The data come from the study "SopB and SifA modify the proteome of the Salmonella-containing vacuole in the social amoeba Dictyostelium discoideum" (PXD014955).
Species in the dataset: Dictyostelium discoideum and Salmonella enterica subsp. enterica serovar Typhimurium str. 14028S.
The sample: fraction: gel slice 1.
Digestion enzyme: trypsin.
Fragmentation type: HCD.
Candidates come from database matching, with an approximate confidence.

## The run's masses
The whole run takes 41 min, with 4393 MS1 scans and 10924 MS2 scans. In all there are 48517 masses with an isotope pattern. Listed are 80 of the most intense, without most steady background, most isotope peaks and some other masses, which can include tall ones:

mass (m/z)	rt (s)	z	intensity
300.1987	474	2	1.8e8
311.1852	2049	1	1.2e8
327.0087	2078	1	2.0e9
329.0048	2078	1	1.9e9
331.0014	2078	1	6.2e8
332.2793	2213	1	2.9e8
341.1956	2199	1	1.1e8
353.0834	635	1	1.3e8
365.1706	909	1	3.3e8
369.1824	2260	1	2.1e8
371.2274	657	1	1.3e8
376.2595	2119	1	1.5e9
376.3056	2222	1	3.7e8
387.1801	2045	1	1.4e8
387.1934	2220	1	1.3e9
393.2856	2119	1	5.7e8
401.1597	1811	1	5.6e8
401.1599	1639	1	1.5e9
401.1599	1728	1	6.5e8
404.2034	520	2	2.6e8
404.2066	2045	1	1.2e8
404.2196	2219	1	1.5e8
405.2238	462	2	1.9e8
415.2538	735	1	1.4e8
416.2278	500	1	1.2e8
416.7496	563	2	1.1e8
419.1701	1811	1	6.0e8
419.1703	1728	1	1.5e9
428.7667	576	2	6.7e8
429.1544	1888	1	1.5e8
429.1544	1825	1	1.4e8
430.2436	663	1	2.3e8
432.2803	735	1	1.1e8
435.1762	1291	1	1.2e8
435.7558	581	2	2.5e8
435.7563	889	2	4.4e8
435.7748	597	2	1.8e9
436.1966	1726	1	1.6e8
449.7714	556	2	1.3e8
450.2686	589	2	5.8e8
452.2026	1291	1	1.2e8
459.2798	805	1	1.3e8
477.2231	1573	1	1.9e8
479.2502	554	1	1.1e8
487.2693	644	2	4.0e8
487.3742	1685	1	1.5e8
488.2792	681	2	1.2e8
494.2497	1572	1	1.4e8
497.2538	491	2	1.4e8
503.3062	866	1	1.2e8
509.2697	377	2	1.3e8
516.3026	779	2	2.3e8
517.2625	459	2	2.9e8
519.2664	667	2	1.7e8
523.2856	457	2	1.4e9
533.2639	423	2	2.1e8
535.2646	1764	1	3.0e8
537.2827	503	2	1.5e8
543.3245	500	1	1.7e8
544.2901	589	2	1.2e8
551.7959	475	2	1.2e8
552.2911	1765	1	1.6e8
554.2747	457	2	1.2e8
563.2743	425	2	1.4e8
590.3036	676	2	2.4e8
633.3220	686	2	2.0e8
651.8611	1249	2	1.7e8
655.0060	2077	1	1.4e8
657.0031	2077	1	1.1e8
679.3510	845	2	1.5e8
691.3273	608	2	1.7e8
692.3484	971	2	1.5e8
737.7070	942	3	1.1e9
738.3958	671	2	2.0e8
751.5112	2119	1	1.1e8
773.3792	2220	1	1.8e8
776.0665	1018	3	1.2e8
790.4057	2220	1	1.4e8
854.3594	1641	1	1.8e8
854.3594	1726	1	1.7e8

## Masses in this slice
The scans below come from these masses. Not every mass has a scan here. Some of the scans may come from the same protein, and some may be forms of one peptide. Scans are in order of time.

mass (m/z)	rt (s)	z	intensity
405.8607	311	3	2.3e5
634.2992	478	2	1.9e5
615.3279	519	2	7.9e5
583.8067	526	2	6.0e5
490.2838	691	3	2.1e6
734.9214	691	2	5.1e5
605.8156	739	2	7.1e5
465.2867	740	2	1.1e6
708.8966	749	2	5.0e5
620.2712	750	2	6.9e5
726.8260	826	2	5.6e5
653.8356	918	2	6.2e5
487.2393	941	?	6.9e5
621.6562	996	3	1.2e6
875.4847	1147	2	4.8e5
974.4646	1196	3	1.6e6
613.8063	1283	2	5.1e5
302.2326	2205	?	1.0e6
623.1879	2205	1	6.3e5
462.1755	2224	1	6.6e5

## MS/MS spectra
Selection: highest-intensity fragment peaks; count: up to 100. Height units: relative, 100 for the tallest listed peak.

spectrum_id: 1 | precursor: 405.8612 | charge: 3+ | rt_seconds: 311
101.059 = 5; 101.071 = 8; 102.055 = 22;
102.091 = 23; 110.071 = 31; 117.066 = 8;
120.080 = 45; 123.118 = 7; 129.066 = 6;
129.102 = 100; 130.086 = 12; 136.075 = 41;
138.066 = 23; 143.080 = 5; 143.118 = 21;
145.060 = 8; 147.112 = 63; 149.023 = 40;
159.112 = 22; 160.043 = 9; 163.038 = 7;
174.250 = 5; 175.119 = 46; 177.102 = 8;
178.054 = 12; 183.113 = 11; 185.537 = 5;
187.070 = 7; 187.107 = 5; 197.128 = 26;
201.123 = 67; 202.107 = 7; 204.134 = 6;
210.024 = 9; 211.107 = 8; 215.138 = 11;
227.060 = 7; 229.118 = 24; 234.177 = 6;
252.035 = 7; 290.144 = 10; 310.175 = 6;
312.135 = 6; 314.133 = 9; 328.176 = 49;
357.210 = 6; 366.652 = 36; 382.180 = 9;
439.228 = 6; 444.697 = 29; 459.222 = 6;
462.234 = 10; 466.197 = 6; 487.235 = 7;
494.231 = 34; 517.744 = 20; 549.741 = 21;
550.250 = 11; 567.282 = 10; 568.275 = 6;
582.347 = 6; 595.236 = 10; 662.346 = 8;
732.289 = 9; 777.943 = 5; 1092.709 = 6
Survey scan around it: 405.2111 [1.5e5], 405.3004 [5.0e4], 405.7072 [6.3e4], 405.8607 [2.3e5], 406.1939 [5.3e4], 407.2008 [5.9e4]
Rank 1: VEVGVHEGM(ox)DK
How sure: very likely, 90%
Protein: Alpha amylase domain-containing protein (gtr2, Q75JH8)
Peak assignments: y1 at 147.112, y4 at 466.197, y5 at 595.236, y6^2 at 366.652, y8^2 at 444.697, y9^2 at 494.231, b2 at 229.118, y1-H2O at 129.102, y1-NH3 at 130.086, y9-CH4SO^2 at 462.234, y10-H2O^2 at 549.741, b2-H2O at 211.107, b3-H2O at 310.175, a2 at 201.123, Imm-E at 102.055, Imm-H at 110.071

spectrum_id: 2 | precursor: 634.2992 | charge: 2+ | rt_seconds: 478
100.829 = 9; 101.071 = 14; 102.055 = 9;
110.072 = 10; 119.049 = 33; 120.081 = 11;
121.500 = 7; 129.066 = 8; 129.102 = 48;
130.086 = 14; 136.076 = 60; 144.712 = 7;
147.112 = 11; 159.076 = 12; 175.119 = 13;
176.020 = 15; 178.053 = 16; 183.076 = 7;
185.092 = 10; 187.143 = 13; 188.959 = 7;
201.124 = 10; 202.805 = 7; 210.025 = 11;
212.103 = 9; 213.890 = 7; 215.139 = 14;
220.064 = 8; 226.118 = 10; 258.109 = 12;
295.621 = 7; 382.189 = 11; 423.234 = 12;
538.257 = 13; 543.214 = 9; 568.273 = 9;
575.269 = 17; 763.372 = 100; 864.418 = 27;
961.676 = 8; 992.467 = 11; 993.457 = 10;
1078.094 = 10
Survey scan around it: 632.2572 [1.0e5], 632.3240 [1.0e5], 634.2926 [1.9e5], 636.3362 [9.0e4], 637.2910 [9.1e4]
Rank 1: unassigned

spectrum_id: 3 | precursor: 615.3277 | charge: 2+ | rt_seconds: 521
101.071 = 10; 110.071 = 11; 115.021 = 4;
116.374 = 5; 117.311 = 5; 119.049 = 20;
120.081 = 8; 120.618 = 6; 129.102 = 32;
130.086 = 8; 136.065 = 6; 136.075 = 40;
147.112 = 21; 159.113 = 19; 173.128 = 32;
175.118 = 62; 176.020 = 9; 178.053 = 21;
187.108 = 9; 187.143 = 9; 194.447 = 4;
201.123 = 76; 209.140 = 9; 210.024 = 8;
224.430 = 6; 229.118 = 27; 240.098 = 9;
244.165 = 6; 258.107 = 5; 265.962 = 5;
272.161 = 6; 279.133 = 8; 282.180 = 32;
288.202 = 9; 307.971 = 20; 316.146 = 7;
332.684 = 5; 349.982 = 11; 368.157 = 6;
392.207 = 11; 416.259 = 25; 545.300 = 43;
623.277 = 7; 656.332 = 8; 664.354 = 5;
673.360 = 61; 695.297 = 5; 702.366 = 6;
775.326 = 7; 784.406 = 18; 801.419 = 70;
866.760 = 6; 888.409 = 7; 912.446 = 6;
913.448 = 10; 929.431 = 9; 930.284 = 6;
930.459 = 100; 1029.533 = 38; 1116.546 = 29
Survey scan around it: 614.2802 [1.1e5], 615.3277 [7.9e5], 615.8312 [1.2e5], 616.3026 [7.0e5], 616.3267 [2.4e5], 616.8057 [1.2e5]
Rank 1: LSVEQQEQIR
How sure: near certain, 99%
Protein: BTB/POZ domain-containing protein (DDB_G0286045, Q54MC2)
Peak assignments: y1 at 175.118, y2 at 288.202, y3 at 416.259, y4 at 545.300, y5 at 673.360, y6 at 801.419, y7 at 930.459, y8 at 1029.533, b2 at 201.123, y5-NH3 at 656.332, y6-H2O^2 at 392.207, y7-H2O at 912.446, b3-H2O at 282.180, a2 at 173.128, int(SV-CO) at 159.113, int(SV) at 187.108, int(VE) at 229.118, int(EQ-H2O) at 240.098, int(EQ) at 258.107, int(SVE) at 316.146, Imm-Q at 101.071

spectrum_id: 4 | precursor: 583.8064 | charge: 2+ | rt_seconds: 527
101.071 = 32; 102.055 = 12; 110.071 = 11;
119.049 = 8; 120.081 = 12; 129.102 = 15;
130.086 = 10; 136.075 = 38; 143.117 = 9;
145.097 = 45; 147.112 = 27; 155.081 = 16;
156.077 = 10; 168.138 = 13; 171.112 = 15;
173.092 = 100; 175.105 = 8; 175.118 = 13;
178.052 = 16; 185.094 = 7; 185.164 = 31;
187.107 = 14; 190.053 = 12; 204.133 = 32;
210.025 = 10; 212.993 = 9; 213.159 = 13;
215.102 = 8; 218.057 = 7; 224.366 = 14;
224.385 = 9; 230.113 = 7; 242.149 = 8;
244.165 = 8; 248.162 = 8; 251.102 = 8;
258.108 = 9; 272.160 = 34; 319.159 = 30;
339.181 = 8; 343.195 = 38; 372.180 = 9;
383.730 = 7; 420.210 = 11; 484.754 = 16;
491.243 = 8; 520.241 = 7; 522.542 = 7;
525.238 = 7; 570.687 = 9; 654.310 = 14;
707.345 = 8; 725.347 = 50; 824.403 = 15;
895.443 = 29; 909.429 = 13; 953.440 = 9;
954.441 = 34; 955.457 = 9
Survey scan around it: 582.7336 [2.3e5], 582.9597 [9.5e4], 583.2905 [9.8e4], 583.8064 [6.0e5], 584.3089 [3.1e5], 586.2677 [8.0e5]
Rank 1: TAVAVAYATN(deam)GK
How sure: near certain, 99%
Protein: Small ribosomal subunit protein uS9 (rps16, Q54Q51)
Peak assignments: y1 at 147.112, y2 at 204.133, y3 at 319.159, y4 at 420.210, y5 at 491.243, y6 at 654.310, y7 at 725.347, y8 at 824.403, y9 at 895.443, b2 at 173.092, b3 at 272.160, b4 at 343.195, y1-H2O at 129.102, y1-NH3 at 130.086, y2-NH3 at 187.107, y7-H2O at 707.345, b2-H2O at 155.081, a2 at 145.097, a3 at 244.165, int(AV-CO) at 143.117, int(AV) at 171.112, int(AVA) at 242.149, Imm-Y at 136.075

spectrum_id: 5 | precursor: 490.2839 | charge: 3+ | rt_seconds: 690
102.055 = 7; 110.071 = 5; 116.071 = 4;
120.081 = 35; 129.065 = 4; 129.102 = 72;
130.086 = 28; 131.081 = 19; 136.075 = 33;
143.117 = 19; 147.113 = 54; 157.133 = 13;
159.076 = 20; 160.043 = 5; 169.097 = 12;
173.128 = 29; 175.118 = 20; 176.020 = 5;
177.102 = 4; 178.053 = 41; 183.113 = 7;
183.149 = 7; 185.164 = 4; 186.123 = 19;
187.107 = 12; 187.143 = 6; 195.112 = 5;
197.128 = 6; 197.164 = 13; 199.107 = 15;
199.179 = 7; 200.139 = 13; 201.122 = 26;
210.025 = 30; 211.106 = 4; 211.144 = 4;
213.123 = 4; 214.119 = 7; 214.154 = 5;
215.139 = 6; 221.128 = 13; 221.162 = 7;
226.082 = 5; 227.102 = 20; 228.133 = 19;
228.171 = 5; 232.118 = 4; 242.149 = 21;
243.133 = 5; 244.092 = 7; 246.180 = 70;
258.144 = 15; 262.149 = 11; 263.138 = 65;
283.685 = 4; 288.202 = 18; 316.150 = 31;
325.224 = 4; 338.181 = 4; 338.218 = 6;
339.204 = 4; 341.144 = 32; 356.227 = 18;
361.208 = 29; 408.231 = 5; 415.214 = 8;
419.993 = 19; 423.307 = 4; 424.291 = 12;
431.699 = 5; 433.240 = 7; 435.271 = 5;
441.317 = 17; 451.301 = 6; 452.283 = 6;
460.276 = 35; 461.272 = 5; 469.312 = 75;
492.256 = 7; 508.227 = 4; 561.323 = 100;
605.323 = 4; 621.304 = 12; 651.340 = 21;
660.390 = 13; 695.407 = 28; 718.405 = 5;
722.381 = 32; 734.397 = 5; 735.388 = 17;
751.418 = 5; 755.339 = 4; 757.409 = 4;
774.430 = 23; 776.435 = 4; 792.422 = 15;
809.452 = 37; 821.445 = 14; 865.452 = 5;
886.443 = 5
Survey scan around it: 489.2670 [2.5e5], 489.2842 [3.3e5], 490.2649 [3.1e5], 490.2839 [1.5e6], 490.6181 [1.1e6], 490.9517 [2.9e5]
Rank 1: KVQIPENVTVDVK
How sure: near certain, 99%
Protein: Large ribosomal subunit protein uL6 (rpl9, Q54XI5)
Peak assignments: y1 at 147.113, y2 at 246.180, y3 at 361.208, y4 at 460.276, y5 at 561.323, y6 at 660.390, y7 at 774.430, b2 at 228.171, b3 at 356.227, b4 at 469.312, b5^2 at 283.685, b6 at 695.407, b7 at 809.452, y1-H2O at 129.102, y1-NH3 at 130.086, y7-NH3 at 757.409, y8-NH3 at 886.443, y9-NH3^2 at 492.256, b2-NH3 at 211.144, b3-H2O at 338.218, b3-NH3 at 339.204, b4-H2O at 451.301, b4-NH3 at 452.283, b7-NH3 at 792.422, a4 at 441.317, int(TVD) at 316.150, int(PEN) at 341.144, Imm-E at 102.055

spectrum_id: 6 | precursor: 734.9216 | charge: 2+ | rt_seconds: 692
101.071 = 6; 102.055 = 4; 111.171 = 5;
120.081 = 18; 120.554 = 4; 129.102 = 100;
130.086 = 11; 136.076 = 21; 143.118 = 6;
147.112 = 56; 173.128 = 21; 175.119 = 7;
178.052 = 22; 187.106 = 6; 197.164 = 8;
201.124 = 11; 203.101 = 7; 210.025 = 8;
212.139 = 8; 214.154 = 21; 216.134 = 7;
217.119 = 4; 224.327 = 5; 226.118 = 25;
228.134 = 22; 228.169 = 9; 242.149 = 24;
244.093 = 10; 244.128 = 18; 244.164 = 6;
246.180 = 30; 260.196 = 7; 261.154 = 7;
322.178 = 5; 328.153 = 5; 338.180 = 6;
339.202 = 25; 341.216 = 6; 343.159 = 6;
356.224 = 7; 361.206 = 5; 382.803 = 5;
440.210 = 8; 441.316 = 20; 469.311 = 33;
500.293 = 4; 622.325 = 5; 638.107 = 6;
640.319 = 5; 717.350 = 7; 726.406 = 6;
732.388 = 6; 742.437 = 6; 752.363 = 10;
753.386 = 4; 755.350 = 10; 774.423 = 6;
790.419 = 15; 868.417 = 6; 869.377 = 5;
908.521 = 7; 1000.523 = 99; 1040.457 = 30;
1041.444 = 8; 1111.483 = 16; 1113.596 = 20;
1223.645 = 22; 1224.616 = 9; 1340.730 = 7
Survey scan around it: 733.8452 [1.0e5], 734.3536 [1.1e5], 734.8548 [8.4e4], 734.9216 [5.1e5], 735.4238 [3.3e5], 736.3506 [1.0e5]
The same neutral mass as scan 5, in a different charge state and at about the same time. Recurring here: scan 5's b2, b3, b4, y1, y2, y3 and y7.
Rank 1: KVQIPENVTVDVK
How sure: near certain, 99%
Protein: Large ribosomal subunit protein uL6 (rpl9, Q54XI5)
Peak assignments: y1 at 147.112, y2 at 246.180, y3 at 361.206, y7 at 774.423, y9 at 1000.523, y10 at 1113.596, y12 at 1340.730, b2 at 228.169, b3 at 356.224, b4 at 469.311, b8 at 908.521, b11 at 1223.645, y1-H2O at 129.102, y1-NH3 at 130.086, y11-NH3 at 1224.616, b3-NH3 at 339.202, a4 at 441.316, prec-NH3^2 at 726.406, int(VQI) at 341.216, int(ENV) at 343.159, int(PENV) at 440.210, Imm-Q at 101.071, Imm-E at 102.055

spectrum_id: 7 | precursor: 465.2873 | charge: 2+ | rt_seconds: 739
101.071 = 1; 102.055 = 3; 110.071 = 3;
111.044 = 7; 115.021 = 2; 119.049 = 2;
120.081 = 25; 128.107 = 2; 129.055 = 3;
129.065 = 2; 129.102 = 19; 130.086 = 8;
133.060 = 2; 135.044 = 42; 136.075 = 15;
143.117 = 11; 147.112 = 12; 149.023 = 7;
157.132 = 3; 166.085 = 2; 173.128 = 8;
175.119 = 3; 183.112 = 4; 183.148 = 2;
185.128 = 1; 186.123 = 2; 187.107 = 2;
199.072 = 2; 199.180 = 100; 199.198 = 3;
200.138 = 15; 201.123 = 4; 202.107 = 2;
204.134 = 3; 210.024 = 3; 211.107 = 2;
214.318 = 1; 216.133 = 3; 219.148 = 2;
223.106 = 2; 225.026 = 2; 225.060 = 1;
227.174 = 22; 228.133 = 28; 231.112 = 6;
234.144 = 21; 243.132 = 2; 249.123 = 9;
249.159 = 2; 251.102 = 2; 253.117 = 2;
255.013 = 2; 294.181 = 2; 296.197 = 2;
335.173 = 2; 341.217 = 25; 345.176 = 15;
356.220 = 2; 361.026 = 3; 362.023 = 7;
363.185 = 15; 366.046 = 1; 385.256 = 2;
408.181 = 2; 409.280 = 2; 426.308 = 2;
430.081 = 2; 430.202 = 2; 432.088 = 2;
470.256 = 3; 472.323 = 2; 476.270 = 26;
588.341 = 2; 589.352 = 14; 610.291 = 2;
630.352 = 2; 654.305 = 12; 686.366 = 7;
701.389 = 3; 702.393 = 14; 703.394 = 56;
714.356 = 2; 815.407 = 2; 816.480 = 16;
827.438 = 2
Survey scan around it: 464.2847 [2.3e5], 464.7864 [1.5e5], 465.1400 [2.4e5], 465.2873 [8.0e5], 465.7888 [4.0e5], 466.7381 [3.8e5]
Rank 1: LLNIIESK
How sure: near certain, 99%
Protein: Alpha amylase domain-containing protein (gtr2, Q75JH8)
Peak assignments: y1 at 147.112, y2 at 234.144, y3 at 363.185, y4 at 476.270, y5 at 589.352, y6 at 703.394, y7 at 816.480, b2 at 227.174, b3 at 341.217, y1-H2O at 129.102, y1-NH3 at 130.086, y2-H2O at 216.133, y3-H2O at 345.176, y6-NH3 at 686.366, a2 at 199.180, int(LN-CO) at 200.138, int(LN) at 228.133, int(IE) at 243.132, int(IIE) at 356.220, int(NIIE) at 470.256, Imm-E at 102.055

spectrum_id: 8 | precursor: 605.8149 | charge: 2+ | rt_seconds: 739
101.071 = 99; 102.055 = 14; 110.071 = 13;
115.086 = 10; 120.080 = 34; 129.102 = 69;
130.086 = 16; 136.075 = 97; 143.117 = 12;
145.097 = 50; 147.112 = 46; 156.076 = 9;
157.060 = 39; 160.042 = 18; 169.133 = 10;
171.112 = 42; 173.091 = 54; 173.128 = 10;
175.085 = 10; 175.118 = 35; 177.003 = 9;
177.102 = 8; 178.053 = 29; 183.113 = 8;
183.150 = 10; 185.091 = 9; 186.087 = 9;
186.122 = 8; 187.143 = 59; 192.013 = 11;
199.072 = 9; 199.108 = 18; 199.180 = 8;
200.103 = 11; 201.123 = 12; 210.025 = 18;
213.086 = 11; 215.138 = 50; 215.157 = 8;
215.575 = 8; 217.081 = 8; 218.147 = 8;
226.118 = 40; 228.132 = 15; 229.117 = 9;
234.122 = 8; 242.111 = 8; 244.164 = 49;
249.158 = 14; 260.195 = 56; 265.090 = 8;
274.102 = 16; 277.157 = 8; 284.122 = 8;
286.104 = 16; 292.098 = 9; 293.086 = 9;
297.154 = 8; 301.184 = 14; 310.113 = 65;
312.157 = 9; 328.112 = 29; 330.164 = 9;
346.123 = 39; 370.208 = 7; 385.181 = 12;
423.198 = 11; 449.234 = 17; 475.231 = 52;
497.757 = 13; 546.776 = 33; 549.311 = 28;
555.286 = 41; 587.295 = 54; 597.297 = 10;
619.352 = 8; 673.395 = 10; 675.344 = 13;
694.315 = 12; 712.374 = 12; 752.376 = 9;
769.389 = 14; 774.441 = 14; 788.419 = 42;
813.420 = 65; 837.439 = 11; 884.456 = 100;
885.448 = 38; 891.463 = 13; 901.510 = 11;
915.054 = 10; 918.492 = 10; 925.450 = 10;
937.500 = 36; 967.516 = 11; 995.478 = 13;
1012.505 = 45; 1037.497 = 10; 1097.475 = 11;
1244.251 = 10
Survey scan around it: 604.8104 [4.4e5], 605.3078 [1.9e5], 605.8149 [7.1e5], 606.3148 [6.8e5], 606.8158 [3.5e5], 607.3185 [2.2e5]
Rank 1: TPQATYINFR
How sure: near certain, 99%
Protein: Germination protein (gerD, Q54DY8)
Peak assignments: y1 at 175.118, y4 at 549.311, y5 at 712.374, y6 at 813.420, y7 at 884.456, y8 at 1012.505, y9^2 at 555.286, b2 at 199.108, y8-NH3 at 995.478, y8-H2O^2 at 497.757, y9-NH3^2 at 546.776, a2 at 171.112, prec-NH3^2 at 597.297, int(PQA) at 297.154, int(ATYI) at 449.234, Imm-Q at 101.071, Imm-F at 120.080, Imm-Y at 136.075

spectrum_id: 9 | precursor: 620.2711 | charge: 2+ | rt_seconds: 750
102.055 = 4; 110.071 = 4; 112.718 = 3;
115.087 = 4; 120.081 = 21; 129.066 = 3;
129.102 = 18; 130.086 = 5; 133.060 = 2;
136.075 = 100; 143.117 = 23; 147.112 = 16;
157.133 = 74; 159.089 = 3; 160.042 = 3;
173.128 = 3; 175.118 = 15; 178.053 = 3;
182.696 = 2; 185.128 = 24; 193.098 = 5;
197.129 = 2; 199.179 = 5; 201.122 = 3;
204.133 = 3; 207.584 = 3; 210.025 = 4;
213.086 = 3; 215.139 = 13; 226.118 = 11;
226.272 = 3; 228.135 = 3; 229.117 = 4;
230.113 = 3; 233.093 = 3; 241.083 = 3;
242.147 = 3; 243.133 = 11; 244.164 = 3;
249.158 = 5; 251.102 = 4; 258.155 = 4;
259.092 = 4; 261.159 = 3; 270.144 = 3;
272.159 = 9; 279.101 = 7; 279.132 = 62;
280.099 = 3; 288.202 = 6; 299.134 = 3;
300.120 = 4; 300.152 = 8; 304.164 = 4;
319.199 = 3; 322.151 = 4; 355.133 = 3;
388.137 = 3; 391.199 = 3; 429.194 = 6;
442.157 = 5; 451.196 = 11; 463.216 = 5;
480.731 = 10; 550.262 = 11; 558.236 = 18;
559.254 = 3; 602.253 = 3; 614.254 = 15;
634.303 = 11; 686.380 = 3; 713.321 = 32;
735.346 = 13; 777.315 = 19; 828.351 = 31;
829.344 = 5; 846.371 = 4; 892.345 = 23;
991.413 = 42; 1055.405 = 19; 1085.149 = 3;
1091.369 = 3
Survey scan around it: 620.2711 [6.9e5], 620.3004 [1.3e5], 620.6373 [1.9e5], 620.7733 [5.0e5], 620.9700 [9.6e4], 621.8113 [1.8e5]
Rank 1: ALYDYYEM(ox)R
How sure: near certain, 99%
Protein: Alpha amylase domain-containing protein (gtr2, Q75JH8)
Peak assignments: y1 at 175.118, y2 at 322.151, y3 at 451.196, y4 at 614.254, y5 at 777.315, y6 at 892.345, y7 at 1055.405, b2 at 185.128, b4 at 463.216, y2-CH4SO at 258.155, y4-CH4SO at 550.262, y5-CH4SO at 713.321, y6-CH4SO at 828.351, y7-CH4SO at 991.413, a2 at 157.133, int(YDY) at 442.157, Imm-E at 102.055, Imm-Y at 136.075

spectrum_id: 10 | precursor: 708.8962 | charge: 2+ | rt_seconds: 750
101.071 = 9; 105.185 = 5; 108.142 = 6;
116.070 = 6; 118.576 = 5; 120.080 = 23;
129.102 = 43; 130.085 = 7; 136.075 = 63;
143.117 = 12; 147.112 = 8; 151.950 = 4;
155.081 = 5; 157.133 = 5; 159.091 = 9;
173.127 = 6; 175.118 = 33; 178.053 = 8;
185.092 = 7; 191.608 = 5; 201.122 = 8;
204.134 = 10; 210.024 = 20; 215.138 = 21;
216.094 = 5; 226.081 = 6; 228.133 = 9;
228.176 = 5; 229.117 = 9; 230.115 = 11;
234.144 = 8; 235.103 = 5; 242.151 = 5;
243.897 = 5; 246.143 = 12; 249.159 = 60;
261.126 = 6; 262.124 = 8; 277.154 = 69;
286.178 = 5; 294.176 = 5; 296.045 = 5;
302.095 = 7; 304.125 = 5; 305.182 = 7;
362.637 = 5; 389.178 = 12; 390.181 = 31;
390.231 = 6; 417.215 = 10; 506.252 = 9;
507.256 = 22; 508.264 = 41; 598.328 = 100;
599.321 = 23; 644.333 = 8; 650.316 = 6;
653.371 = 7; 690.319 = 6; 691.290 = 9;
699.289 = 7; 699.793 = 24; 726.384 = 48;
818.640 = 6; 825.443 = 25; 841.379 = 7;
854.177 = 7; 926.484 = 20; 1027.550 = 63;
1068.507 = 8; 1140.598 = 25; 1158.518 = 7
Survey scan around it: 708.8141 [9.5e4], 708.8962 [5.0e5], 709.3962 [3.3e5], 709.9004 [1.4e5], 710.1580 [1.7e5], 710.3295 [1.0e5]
Rank 1: IYITTVQPPTQR
How sure: near certain, 99%
Protein: Alpha amylase domain-containing protein (gtr2, Q75JH8)
Peak assignments: y1 at 175.118, y5 at 598.328, y6 at 726.384, y7 at 825.443, y9 at 1027.550, b2 at 277.154, b3 at 390.231, a2 at 249.159, int(TV-CO) at 173.127, int(TV) at 201.122, int(IT) at 215.138, int(VQ) at 228.133, Imm-Q at 101.071, Imm-Y at 136.075

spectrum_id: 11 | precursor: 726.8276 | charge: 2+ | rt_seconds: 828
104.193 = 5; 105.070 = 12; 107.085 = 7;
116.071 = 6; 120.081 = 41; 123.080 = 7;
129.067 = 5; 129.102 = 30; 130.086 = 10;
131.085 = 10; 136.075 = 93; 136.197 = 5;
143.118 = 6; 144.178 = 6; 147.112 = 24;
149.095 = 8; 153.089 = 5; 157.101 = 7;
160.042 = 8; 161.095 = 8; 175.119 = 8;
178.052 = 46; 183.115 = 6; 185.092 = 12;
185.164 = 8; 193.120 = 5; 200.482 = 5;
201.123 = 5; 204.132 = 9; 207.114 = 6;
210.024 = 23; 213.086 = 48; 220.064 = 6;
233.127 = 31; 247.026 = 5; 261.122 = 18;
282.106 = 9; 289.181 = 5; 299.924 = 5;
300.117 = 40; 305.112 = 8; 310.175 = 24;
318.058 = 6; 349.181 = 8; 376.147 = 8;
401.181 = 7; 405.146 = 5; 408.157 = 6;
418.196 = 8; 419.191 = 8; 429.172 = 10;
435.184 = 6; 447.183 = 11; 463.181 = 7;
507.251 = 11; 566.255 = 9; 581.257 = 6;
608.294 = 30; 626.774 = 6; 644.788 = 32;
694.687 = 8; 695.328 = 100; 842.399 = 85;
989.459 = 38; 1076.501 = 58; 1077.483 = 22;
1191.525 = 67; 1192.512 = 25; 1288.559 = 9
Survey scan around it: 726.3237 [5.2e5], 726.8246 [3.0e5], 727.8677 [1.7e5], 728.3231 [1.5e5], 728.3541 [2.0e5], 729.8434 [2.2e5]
Rank 1: YPDSFFSTSASSR at M+1
How sure: near certain, 99%
Protein: Alpha amylase domain-containing protein (gtr2, Q75JH8)
Peak assignments: y1 at 175.119, y3 at 349.181, y5 at 507.251, y6 at 608.294, y7 at 695.328, y8 at 842.399, y9 at 989.459, y10 at 1076.501, y11 at 1191.525, y12 at 1288.559, y12^2 at 644.788, b2 at 261.122, b3 at 376.147, b4 at 463.181, a2 at 233.127, a4 at 435.184, int(PD-CO) at 185.092, int(PD) at 213.086, int(PDS-H2O) at 282.106, int(PDS) at 300.117, int(PDSF) at 447.183, Imm-F at 120.081, Imm-Y at 136.075

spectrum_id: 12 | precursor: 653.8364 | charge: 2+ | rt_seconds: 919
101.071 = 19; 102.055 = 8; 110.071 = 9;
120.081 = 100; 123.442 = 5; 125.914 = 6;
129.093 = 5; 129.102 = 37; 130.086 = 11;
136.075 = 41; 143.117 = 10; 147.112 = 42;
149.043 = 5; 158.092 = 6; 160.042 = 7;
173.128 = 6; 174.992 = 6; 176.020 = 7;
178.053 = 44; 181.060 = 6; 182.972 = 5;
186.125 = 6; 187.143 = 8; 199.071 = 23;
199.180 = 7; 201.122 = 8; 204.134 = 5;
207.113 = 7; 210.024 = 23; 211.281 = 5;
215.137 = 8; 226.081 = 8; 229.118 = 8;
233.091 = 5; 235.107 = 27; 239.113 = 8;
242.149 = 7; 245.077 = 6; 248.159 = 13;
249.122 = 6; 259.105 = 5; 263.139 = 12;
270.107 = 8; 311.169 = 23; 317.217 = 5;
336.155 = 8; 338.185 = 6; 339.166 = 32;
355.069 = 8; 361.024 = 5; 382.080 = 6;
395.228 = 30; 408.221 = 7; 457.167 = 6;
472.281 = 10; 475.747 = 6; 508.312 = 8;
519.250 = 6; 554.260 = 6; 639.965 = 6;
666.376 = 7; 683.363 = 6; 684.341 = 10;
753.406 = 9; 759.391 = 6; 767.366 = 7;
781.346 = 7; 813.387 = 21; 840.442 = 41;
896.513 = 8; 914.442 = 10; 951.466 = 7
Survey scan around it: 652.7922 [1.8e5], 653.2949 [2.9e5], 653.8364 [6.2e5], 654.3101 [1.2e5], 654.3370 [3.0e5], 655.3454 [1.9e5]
Rank 1: (pyro)-QNLQSSSAIFTK
How sure: near certain, 99%
Protein: Alpha amylase domain-containing protein (gtr2, Q75JH8)
Peak assignments: y1 at 147.112, y2 at 248.159, y3 at 395.228, y4 at 508.312, y6 at 666.376, y7 at 753.406, y8 at 840.442, b2 at 226.081, b3 at 339.166, b5 at 554.260, y1-H2O at 129.102, y1-NH3 at 130.086, y9-NH3 at 951.466, y9-H2O^2 at 475.747, b8-H2O at 781.346, a3 at 311.169, Imm-Q at 101.071, Imm-F at 120.081

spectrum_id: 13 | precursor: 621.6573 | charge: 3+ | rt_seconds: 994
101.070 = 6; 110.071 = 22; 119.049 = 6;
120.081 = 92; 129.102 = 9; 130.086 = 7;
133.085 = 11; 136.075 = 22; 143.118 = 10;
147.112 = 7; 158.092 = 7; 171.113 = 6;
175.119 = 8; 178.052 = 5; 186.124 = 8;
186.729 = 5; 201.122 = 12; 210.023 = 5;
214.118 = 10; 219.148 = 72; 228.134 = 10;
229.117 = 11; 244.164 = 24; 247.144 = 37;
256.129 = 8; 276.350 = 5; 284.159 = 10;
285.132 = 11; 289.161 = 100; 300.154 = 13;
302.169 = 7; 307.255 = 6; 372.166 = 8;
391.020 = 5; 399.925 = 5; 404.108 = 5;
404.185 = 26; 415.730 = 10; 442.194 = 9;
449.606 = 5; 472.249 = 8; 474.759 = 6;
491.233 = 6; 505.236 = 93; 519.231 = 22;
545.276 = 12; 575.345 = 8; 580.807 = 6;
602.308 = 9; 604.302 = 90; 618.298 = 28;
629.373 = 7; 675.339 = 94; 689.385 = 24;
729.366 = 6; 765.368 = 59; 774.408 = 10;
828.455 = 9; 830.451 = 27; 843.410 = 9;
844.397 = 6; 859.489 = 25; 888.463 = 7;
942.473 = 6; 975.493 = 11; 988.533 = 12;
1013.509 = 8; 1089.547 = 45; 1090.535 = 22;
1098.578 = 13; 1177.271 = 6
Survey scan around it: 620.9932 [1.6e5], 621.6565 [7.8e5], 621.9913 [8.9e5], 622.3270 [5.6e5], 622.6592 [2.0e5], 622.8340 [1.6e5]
Rank 1: FVYAHFPINVAVTDGGR
How sure: near certain, 99%
Protein: Large ribosomal subunit protein uL6 (rpl9, Q54XI5)
Peak assignments: y1 at 175.119, y3 at 289.161, y4 at 404.185, y5 at 505.236, y6 at 604.302, y7 at 675.339, y8 at 774.408, y9 at 888.463, y11 at 1098.578, b2 at 247.144, b5 at 618.298, b6 at 765.368, b8 at 975.493, b9 at 1089.547, b9^2 at 545.276, y1-NH3 at 158.092, a2 at 219.148, int(VA-CO) at 143.118, int(VA) at 171.113, int(NV-CO) at 186.124, int(VT) at 201.122, int(NV) at 214.118, int(IN) at 228.134, int(HF) at 285.132, int(YAH) at 372.166, int(YAHF) at 519.231, Imm-H at 110.071, Imm-F at 120.081, Imm-Y at 136.075

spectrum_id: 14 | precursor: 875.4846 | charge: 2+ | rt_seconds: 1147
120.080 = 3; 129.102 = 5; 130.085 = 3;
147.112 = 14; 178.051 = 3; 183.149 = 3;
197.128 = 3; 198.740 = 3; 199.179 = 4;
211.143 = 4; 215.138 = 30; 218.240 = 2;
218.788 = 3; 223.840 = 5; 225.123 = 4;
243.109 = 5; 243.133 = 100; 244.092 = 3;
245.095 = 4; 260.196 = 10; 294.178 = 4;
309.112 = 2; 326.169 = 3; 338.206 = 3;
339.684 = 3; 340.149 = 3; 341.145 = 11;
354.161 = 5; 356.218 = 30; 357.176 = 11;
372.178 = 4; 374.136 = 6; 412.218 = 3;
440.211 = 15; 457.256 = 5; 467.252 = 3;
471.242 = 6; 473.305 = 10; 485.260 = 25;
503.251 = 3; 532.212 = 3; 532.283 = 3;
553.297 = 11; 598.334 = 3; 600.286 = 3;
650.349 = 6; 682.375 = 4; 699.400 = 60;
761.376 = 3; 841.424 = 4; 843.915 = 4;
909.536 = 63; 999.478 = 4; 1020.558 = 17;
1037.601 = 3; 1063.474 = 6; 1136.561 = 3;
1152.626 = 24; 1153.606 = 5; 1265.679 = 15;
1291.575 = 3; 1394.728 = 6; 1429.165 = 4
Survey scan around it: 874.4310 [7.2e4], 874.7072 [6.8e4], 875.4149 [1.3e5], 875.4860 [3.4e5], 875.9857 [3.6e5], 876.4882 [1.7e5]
Rank 1: IELELDQPLPENVLK
How sure: near certain, 99%
Protein: Alpha amylase domain-containing protein (gtr2, Q75JH8)
Peak assignments: y1 at 147.112, y2 at 260.196, y4 at 473.305, y6 at 699.400, y8 at 909.536, y9 at 1037.601, y10 at 1152.626, b2 at 243.133, b3 at 356.218, b4 at 485.260, b5 at 598.334, b7 at 841.424, y1-H2O at 129.102, y1-NH3 at 130.085, y6-NH3 at 682.375, y9-NH3 at 1020.558, b2-H2O at 225.123, b3-H2O at 338.206, b4-H2O at 467.252, a2 at 215.138, int(PL-CO) at 183.149, int(PL) at 211.143, int(DQ) at 244.092, int(DQP) at 341.145, int(ELE-H2O) at 354.161, int(LDQ) at 357.176, int(ELE) at 372.178, int(PENV) at 440.211, int(LELD) at 471.242, int(PENVL) at 553.297, int(PLPENV) at 650.349

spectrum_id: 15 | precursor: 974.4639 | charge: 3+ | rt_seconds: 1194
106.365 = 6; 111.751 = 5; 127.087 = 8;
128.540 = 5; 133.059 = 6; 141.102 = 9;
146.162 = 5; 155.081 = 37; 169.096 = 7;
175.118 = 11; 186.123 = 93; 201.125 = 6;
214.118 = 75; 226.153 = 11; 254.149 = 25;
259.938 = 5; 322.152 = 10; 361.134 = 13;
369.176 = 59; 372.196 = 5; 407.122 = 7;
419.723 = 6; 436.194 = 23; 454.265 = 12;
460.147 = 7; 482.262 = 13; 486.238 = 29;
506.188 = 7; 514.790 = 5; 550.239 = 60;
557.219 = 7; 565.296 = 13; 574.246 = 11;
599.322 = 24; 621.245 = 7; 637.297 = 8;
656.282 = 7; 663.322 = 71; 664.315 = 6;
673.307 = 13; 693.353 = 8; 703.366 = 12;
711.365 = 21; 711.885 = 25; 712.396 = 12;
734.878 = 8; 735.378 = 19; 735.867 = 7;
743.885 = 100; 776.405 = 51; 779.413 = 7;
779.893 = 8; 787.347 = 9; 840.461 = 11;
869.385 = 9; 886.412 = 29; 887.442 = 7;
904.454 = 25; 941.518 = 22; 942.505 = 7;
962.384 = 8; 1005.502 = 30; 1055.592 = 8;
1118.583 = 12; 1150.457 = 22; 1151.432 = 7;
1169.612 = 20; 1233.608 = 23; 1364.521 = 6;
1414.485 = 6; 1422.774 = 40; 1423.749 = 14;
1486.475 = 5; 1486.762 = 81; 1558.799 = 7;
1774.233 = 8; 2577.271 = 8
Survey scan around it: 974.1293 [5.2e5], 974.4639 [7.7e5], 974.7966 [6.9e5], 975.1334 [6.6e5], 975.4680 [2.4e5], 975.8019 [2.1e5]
Rank 1: not identified

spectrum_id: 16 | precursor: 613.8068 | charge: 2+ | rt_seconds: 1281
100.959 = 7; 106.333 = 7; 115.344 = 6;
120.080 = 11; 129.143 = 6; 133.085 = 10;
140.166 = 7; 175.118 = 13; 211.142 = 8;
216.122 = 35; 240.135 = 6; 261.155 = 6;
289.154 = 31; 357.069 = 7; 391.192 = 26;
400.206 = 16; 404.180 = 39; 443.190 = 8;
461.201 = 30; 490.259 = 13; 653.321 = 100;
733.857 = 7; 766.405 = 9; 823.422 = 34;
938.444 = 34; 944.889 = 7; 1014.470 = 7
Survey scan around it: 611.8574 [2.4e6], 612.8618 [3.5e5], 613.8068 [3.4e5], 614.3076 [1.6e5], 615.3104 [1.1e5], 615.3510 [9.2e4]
Rank 1: (fo)-FLDGIYVSER
How sure: very likely, 90%
Protein: Large ribosomal subunit protein uL6 (rpl9, Q54XI5)
Peak assignments: y1 at 175.118, y3 at 391.192, y4 at 490.259, y5 at 653.321, y6 at 766.405, y7 at 823.422, y8 at 938.444, b2 at 289.154, b3 at 404.180, b4 at 461.201, b4-H2O at 443.190, Imm-F at 120.080

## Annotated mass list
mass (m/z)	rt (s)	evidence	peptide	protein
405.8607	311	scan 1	VEVGVHEGM(ox)DK	gtr2
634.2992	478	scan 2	no label	-
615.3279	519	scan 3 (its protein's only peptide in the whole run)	LSVEQQEQIR	BTB/POZ domain-containing protein (Q54MC2) (rests on one peptide)
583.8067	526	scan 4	TAVAVAYATN(deam)GK	rps16
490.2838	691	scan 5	KVQIPENVTVDVK	rpl9
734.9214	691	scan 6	KVQIPENVTVDVK	rpl9
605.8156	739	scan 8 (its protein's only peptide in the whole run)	TPQATYINFR	gerD (rests on one peptide)
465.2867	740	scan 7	LLNIIESK	gtr2
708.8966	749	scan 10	IYITTVQPPTQR	gtr2
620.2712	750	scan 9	ALYDYYEM(ox)R	gtr2
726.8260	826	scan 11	YPDSFFSTSASSR at M+1	gtr2
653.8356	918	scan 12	(pyro)-QNLQSSSAIFTK	gtr2
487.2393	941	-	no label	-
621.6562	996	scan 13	FVYAHFPINVAVTDGGR	rpl9
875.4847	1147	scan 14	IELELDQPLPENVLK	gtr2
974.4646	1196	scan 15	no label	-
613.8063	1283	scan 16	(fo)-FLDGIYVSER	rpl9
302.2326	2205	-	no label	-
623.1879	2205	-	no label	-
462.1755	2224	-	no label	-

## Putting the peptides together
- Scans 1, 7, 9, 10, 11, 12 and 14: 7 peptides of Alpha amylase domain-containing protein (gtr2, Q75JH8). These scans cover residues 646-658, 977-984, 1159-1173, 1175-1186, 1206-1217, 1621-1629 and 2023-2033 of its 2473 residues.
- Scans 5, 6, 13 and 16: 3 peptides of Large ribosomal subunit protein uL6 (rpl9, Q54XI5). These scans cover residues 9-21, 92-108 and 173-182 of its 188 residues.